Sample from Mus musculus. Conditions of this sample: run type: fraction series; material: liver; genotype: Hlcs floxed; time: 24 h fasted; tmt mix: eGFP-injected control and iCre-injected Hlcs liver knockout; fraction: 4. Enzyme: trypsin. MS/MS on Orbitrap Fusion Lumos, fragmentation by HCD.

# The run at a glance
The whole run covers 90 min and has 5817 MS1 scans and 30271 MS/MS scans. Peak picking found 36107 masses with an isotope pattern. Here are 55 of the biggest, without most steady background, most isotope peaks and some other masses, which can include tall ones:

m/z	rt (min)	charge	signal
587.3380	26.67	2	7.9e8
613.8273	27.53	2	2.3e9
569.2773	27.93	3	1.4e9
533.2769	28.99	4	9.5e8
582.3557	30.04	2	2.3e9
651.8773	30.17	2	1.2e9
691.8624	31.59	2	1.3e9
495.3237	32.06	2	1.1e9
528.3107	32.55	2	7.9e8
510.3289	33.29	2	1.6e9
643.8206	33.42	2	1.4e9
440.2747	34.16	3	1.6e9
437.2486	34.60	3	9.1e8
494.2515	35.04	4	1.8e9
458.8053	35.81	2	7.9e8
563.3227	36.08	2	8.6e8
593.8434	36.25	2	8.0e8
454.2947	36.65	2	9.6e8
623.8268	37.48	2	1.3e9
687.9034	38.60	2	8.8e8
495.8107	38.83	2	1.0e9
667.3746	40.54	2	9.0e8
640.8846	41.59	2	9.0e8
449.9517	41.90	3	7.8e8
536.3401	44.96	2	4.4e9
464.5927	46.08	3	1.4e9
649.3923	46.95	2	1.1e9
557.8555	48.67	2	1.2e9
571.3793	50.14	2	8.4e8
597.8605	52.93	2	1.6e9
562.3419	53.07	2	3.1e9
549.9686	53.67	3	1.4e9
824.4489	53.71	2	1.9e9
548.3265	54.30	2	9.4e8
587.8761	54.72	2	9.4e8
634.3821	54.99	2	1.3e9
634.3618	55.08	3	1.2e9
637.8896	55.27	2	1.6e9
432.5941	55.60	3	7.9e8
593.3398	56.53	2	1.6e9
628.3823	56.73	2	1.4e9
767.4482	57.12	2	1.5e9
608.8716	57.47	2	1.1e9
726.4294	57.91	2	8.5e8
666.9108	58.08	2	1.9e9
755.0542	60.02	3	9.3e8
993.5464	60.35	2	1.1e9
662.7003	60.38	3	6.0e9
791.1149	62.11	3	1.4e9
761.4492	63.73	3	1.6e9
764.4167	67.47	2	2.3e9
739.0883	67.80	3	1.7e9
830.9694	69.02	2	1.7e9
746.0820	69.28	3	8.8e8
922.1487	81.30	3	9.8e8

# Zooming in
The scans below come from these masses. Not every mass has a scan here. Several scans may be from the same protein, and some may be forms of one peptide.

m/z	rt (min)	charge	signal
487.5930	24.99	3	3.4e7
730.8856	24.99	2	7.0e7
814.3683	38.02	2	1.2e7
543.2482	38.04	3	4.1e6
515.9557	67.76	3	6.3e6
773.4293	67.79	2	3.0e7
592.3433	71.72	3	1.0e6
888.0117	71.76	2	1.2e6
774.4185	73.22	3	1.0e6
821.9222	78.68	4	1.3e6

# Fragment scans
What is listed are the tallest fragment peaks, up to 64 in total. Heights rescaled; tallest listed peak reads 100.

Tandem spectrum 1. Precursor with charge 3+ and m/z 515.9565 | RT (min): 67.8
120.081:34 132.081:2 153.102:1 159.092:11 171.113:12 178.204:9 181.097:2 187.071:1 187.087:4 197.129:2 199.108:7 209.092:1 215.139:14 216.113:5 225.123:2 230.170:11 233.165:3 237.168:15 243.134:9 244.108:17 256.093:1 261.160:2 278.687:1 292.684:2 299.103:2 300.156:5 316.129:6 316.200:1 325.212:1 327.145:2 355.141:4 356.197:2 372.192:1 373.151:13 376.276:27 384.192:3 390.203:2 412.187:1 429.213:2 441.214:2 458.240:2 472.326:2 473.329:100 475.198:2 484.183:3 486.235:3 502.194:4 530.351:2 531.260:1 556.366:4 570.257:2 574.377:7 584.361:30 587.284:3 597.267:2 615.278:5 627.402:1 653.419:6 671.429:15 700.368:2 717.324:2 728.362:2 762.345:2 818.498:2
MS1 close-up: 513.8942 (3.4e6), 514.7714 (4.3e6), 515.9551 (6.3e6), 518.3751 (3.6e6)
Match: LEGWELFPTPK(+229.16)
Conf.: 0.99
Ions assigned: y2 473.329 | immonium F 120.081 | y1 376.276 | GW internal 244.108 | y2²⁺ 237.168 | y4 671.429 | a2 215.139 | EGW internal 373.151 | PT-CO internal 171.113 | whole tag 230.170 | immonium W 159.092 | b2 243.134 | PT internal 199.108 | y3 574.377 | y4-H2O 653.419 | WE internal 316.129 | b5 615.278 | GW-CO internal 216.113 | b3 300.156 | EGW-H2O internal 355.141 | EGWE internal 502.194 | y3-H2O 556.366 | b4 486.235 | LF-CO internal 233.165 | a5 587.284 | LF internal 261.160 | b6 728.362 | a4 458.240 | PT-H2O internal 181.097 | WEL internal 429.213 | ELF internal 390.203 | b5-H2O 597.267 | b2-H2O 225.123 | y5 818.498 | a6 700.368 | EG internal 187.071 | ELF-H2O internal 372.192 | y3-H2O²⁺ 278.687

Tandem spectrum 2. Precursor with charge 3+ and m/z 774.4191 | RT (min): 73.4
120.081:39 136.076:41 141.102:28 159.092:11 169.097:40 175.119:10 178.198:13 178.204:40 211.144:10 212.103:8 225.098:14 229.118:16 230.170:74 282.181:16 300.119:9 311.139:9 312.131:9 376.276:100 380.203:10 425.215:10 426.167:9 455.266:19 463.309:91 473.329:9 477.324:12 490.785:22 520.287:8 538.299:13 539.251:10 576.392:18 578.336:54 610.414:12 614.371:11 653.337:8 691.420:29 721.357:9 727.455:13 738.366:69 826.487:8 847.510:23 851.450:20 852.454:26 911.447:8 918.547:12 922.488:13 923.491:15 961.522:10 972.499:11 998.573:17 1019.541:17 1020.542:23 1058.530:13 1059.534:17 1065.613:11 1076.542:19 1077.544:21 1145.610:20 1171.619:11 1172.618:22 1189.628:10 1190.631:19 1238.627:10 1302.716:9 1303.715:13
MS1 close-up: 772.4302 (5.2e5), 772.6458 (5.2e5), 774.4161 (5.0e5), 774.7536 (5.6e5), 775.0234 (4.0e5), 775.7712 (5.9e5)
Match: LDYFLLSHSLLPALC(+57.02)DSK(+229.16)
Conf.: 0.99
Ions assigned: y1 376.276 | y2 463.309 | whole tag 230.170 | y4 738.366 | y3 578.336 | immonium Y 136.076 | PA internal 169.097 | immonium F 120.081 | PA-CO internal 141.102 | b7 852.454 | b9+i 1077.544 | y5 851.450 | b9 1076.542 | y7 1019.541 | b9-H2O+i 1059.534 | b2 229.118 | LPA internal 282.181 | y6+i 923.491 | SH internal 225.098 | b11+i 1303.715 | y6 922.488 | b9-H2O 1058.530 | b10-H2O 1171.619 | b10 1189.628 | b4 539.251 | LSHS internal 425.215 | LP internal 211.144 | DYF internal 426.167 | b11 1302.716 | YF internal 311.139 | SHS internal 312.131

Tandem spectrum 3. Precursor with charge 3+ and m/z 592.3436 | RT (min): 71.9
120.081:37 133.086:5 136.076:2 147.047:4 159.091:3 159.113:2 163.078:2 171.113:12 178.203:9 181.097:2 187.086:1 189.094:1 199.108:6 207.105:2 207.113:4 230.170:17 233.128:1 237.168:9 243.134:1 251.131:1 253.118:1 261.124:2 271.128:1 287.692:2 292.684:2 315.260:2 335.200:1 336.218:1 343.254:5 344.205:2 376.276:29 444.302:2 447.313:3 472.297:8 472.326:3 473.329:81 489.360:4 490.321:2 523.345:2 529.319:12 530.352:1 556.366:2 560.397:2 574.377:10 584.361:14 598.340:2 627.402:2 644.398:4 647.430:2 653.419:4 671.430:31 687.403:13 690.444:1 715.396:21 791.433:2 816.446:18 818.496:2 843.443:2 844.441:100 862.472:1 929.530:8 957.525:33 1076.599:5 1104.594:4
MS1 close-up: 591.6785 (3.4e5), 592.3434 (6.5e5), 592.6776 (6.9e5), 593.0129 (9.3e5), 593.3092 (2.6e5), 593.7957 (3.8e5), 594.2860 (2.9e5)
Compared with scan 1, the neutral mass is about 229.16 Da heavier. Shared peaks include scan 1's y1, y2, y2²⁺, y3, y4 and y5. Moved by the same mass: that scan's b2 to 472.297, b3 to 529.319, b4 to 715.396, b5 to 844.441, b6 to 957.525.
Match: (+229.16)-LEGWELFPTPK(+229.16)
Conf.: 0.99
Ions assigned: b5 844.441 | y2 473.329 | immonium F 120.081 | b6 957.525 | y4 671.430 | y1 376.276 | b4 715.396 | a5 816.446 | whole tag 230.170 | a4 687.403 | b3 529.319 | PT-CO internal 171.113 | y3 574.377 | y2²⁺ 237.168 | a6 929.530 | b2 472.297 | PT internal 199.108 | b1 343.254 | a7 1076.599 | y4-H2O 653.419 | b7 1104.594 | immonium W 159.091 | a1 315.260 | PT-H2O internal 181.097 | y5 818.496 | y3²⁺ 287.692 | a2 444.302 | y3-H2O 556.366 | EL internal 243.134 | y4²⁺ 336.218

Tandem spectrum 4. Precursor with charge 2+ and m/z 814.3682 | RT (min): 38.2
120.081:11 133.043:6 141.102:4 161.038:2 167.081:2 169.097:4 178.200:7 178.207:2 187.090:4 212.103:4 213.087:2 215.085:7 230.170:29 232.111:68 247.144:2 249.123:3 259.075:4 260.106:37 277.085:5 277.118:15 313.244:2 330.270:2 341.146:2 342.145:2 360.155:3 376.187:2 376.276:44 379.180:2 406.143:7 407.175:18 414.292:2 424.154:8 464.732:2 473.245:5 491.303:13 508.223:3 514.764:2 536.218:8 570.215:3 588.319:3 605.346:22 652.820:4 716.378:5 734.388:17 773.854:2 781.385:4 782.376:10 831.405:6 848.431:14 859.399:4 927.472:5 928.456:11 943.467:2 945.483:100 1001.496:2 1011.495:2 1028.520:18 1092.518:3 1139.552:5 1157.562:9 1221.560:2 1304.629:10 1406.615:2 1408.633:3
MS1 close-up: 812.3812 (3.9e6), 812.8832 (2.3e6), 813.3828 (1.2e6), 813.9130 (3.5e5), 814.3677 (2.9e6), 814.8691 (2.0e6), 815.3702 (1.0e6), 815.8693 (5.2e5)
Match: C(+57.02)VFEM(+15.99)PNENDK(+229.16)
Conf.: 0.99
Ions assigned: y6 945.483 | a2 232.111 | y1 376.276 | b2 260.106 | whole tag 230.170 | y3 605.346 | b3 407.175 | y7-CH4SO 1028.520 | y4 734.388 | FE internal 277.118 | y5 848.431 | y2 491.303 | immonium F 120.081 | y6-NH3 928.456 | y9-CH4SO 1304.629 | y8-CH4SO 1157.562 | b4 536.218 | FEM(+15.99) internal 424.154 | FEM(+15.99)-H2O internal 406.143 | a1 133.043 | y5-NH3 831.405 | EM(+15.99) internal 277.085 | y6²⁺ 473.245 | y4-H2O 716.378 | y6-H2O 927.472 | EM(+15.99)-H2O internal 259.075 | PN internal 212.103 | y7 1092.518 | FE-CO internal 249.123 | PNEND internal 570.215 | y3-NH3 588.319 | a4 508.223 | a3 379.180 | y6-NH3²⁺ 464.732 | PNE internal 341.146 | y8 1221.560 | VF internal 247.144 | VFE internal 376.187

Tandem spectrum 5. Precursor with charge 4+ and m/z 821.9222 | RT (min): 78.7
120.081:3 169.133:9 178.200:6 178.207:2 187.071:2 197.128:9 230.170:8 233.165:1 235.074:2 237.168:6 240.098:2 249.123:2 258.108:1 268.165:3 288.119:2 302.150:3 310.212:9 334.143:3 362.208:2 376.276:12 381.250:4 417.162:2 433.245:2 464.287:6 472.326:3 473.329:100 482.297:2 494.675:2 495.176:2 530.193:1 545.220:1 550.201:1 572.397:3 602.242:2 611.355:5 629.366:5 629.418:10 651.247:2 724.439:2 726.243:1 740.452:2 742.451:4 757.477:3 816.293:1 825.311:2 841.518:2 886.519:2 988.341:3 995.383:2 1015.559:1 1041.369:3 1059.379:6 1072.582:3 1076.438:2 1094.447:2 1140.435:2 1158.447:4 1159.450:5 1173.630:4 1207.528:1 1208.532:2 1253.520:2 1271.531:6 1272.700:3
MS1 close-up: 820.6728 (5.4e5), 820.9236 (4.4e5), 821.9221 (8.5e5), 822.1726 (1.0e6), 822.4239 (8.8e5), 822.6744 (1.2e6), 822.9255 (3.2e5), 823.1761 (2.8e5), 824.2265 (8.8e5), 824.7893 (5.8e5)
Match: no confident match

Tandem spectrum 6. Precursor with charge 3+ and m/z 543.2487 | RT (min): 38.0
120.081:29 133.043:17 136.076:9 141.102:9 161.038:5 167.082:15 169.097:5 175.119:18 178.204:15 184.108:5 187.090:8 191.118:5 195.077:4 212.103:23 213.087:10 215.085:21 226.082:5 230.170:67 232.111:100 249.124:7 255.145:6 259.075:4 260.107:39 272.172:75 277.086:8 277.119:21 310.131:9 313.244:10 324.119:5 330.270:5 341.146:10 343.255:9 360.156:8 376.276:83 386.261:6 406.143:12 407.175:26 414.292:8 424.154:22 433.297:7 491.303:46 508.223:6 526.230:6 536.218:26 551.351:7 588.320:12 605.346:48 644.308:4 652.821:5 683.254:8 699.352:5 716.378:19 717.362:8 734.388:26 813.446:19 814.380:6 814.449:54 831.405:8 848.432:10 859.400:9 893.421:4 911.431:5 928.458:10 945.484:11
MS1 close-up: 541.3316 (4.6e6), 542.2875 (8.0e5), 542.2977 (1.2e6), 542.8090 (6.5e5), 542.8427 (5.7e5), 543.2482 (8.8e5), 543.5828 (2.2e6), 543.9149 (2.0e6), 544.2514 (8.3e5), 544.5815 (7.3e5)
The same neutral mass as scan 4, in a different charge state and at about the same time. Shared peaks include scan 4's b3, b4, y1, y2, y3, y4, y5 and y6.
Match: C(+57.02)VFEM(+15.99)PNENDK(+229.16)
Conf.: 0.99
Ions assigned: a2 232.111 | y1 376.276 | whole tag 230.170 | y3 605.346 | y2 491.303 | b2 260.107 | immonium F 120.081 | b4 536.218 | b3 407.175 | y4 734.388 | PN internal 212.103 | FEM(+15.99) internal 424.154 | FE internal 277.119 | y4-H2O 716.378 | a1 133.043 | y3-NH3 588.320 | FEM(+15.99)-H2O internal 406.143 | y6 945.484 | PNE internal 341.146 | y6-NH3 928.458 | y5 848.432 | EM(+15.99) internal 277.086 | b5 683.254 | y5-NH3 831.405 | y4-NH3 717.362 | FE-CO internal 249.124 | a4 508.223 | PN-CO internal 184.108 | EM(+15.99)-H2O internal 259.075

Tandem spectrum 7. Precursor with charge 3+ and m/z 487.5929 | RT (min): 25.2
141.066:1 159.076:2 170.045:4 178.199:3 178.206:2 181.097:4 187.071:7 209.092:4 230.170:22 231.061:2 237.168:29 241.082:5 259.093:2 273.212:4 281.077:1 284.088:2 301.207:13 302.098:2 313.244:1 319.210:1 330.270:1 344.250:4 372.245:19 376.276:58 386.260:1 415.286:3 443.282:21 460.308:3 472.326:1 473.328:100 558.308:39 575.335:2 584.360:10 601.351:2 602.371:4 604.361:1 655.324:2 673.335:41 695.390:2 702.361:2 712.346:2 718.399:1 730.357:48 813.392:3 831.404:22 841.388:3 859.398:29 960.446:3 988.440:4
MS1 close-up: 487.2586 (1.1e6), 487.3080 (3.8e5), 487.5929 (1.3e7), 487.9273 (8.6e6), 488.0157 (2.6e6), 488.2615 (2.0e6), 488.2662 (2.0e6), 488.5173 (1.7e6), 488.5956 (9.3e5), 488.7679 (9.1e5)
Match: (+229.16)-AAADDGEEPK(+229.16)
Conf.: 0.99
Ions assigned: y2 473.328 | y1 376.276 | b6 730.357 | b5 673.335 | b4 558.308 | y2²⁺ 237.168 | b7 859.398 | whole tag 230.170 | a7 831.404 | b3 443.282 | b2 372.245 | b1 301.207 | y3-H2O 584.360 | AD internal 187.071 | EE-H2O internal 241.082 | y3 602.371 | a1 273.212 | a2 344.250 | b8 988.440 | a3 415.286 | a8 960.446 | b7-H2O 841.388 | DD internal 231.061 | b5-H2O 655.324 | a6 702.361 | b6-H2O 712.346 | EE internal 259.093 | ADD internal 302.098 | AD-CO internal 159.076

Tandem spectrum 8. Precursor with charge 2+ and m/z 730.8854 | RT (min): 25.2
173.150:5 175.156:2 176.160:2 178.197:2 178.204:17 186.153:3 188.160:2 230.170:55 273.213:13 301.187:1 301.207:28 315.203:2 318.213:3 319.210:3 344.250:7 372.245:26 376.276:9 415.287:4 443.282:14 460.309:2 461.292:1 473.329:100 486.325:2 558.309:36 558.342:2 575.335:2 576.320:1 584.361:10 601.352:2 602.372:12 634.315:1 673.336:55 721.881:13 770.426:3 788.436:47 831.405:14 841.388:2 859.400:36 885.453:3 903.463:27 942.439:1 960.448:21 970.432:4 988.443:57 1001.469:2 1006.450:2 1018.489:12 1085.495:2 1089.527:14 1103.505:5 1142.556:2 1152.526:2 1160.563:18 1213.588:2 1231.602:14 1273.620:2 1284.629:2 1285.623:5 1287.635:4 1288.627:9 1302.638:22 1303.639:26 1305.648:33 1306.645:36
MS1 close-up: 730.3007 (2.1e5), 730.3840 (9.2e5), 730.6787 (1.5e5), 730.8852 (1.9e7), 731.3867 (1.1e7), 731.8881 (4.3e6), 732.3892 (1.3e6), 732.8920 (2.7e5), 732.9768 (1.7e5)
The same neutral mass as scan 7, in a different charge state and at about the same time. Recurring here: scan 7's b3, b4, b5, b7, b8, y1, y2 and y3.
Match: (+229.16)-AAADDGEEPK(+229.16)
Conf.: 0.99
Ions assigned: y2 473.329 | b8 988.443 | b5 673.336 | whole tag 230.170 | y5 788.436 | b7 859.400 | b4 558.309 | b1 301.207 | y6 903.463 | b2 372.245 | a8 960.448 | y9 1160.563 | b3 443.282 | y8 1089.527 | a7 831.405 | a1 273.213 | precursor-H2O²⁺ 721.881 | y3 602.372 | y7 1018.489 | y3-H2O 584.361 | y1 376.276 | a2 344.250 | b8-H2O 970.432 | a3 415.287 | y5-H2O 770.426 | y6-H2O 885.453 | y9-H2O 1142.556 | b9 1085.495 | y7-NH3 1001.469 | b7-H2O 841.388

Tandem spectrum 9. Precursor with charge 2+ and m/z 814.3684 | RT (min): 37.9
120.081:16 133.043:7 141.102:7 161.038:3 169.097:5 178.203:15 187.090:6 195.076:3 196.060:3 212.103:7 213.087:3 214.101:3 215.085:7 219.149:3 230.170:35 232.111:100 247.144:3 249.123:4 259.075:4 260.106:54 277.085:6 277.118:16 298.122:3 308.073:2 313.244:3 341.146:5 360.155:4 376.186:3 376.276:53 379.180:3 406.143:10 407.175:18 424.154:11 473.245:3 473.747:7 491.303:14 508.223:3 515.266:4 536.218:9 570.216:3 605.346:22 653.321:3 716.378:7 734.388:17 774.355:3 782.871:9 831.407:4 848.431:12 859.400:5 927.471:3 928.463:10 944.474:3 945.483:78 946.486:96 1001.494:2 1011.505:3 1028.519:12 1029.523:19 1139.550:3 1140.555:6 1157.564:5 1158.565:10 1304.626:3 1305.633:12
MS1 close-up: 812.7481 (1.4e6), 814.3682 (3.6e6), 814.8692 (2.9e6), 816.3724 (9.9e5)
The same precursor as scan 4 and at about the same time. Recurring here: that scan's b4, y1, y2, y3, y4, y5, y6 and y6²⁺.
Match: C(+57.02)VFEM(+15.99)PNENDK(+229.16)
Conf.: 0.99
Ions assigned: a2 232.111 | y6 945.483 | b2 260.106 | y1 376.276 | whole tag 230.170 | y3 605.346 | b3 407.175 | y4 734.388 | immonium F 120.081 | FE internal 277.118 | y2 491.303 | y5 848.431 | y7-CH4SO 1028.519 | FEM(+15.99) internal 424.154 | FEM(+15.99)-H2O internal 406.143 | y6-NH3 928.463 | b4 536.218 | a1 133.043 | PN internal 212.103 | y4-H2O 716.378 | EM(+15.99) internal 277.085 | y8-CH4SO 1157.564 | PNE internal 341.146 | FE-CO internal 249.123 | y5-NH3 831.407 | EM(+15.99)-H2O internal 259.075 | y6²⁺ 473.245 | y9-CH4SO 1304.626 | PNEND internal 570.216 | y6-H2O 927.471 | VF internal 247.144 | VFE internal 376.186 | VF-CO internal 219.149 | a3 379.180 | a4 508.223

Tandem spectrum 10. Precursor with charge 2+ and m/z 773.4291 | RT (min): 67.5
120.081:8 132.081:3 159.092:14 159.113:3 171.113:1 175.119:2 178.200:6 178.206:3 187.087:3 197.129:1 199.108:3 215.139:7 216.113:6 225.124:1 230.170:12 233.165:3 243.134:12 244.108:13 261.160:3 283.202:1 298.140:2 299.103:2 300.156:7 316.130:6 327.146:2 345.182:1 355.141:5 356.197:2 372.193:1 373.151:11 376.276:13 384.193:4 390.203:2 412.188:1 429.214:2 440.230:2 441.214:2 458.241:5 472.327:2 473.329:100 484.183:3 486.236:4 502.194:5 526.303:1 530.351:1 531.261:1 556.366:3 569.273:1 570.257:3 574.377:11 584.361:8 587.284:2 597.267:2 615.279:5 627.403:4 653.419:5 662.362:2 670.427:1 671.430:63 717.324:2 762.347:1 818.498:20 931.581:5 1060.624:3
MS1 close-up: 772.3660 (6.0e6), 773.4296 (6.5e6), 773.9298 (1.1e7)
Same neutral mass as scan 1, in a different charge state and at about the same time. The peaks in common include scan 1's b3, b4, b5, y1, y2, y3, y4 and y5.
Match: LEGWELFPTPK(+229.16)
Conf.: 0.99
Ions assigned: y2 473.329 | y4 671.430 | y5 818.498 | immonium W 159.092 | y1 376.276 | GW internal 244.108 | whole tag 230.170 | b2 243.134 | EGW internal 373.151 | y3 574.377 | immonium F 120.081 | a2 215.139 | b3 300.156 | WE internal 316.130 | GW-CO internal 216.113 | y4-H2O 653.419 | a4 458.241 | EGWE internal 502.194 | EGW-H2O internal 355.141 | b5 615.279 | y6 931.581 | b4 486.236 | LF internal 261.160 | LF-CO internal 233.165 | y3-H2O 556.366 | PT internal 199.108 | y7 1060.624 | WEL internal 429.214 | a5 587.284 | ELF internal 390.203 | b5-H2O 597.267 | PT-CO internal 171.113 | b2-H2O 225.124 | ELF-H2O internal 372.193

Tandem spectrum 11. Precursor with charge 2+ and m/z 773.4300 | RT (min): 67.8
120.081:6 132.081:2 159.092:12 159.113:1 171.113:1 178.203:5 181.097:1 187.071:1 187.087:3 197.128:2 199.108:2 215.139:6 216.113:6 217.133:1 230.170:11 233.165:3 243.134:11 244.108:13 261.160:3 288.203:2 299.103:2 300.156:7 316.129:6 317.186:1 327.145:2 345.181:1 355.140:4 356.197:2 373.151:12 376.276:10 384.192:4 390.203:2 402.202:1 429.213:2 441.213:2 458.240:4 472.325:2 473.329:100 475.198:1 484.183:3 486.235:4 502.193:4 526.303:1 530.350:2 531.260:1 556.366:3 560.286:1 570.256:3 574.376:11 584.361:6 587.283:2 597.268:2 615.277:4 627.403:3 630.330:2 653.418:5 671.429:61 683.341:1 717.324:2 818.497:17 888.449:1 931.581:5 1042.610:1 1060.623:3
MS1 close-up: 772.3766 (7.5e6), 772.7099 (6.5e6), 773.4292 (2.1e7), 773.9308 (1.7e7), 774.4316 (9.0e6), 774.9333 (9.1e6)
The same precursor as scan 10 and at about the same time. Shared peaks include that scan's b5, y1, y2, y3, y4, y5, y6 and y7.
Match: LEGWELFPTPK(+229.16)
Conf.: 0.99
Ions assigned: y2 473.329 | y4 671.429 | y5 818.497 | GW internal 244.108 | immonium W 159.092 | EGW internal 373.151 | y3 574.376 | b2 243.134 | whole tag 230.170 | y1 376.276 | b3 300.156 | a2 215.139 | immonium F 120.081 | GW-CO internal 216.113 | WE internal 316.129 | y4-H2O 653.418 | y6 931.581 | a4 458.240 | b5 615.277 | EGW-H2O internal 355.140 | b4 486.235 | EGWE internal 502.193 | y3-H2O 556.366 | y7 1060.623 | LF-CO internal 233.165 | LF internal 261.160 | ELF internal 390.203 | a5 587.283 | PT internal 199.108 | b5-H2O 597.268 | WEL internal 429.213 | EG internal 187.071 | PT-CO internal 171.113 | PT-H2O internal 181.097 | y7-H2O 1042.610

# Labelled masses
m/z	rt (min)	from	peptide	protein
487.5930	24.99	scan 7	(+229.16)-AAADDGEEPK(+229.16)	Apex1
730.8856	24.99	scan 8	(+229.16)-AAADDGEEPK(+229.16)	Apex1
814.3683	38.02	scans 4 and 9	C(+57.02)VFEM(+15.99)PNENDK(+229.16)	Vapa
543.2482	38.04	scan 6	C(+57.02)VFEM(+15.99)PNENDK(+229.16)	Vapa
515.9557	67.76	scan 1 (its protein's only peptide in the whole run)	LEGWELFPTPK(+229.16)	Ndufa11 (rests on one peptide)
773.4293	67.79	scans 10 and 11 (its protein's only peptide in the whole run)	LEGWELFPTPK(+229.16)	Ndufa11 (rests on one peptide)
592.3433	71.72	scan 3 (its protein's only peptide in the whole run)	(+229.16)-LEGWELFPTPK(+229.16)	Ndufa11 (rests on one peptide)
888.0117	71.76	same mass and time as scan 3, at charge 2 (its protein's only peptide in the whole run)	(+229.16)-LEGWELFPTPK(+229.16)	Ndufa11 (rests on one peptide)
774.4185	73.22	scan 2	LDYFLLSHSLLPALC(+57.02)DSK(+229.16)	Apex1
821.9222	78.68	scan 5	unknown	-

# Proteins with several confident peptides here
- Scans 2, 7 and 8: 2 peptides of DNA repair nuclease/redox regulator APEX1 (Apex1, P28352). These scans cover residues 8-17 and 281-298 of its 317 residues.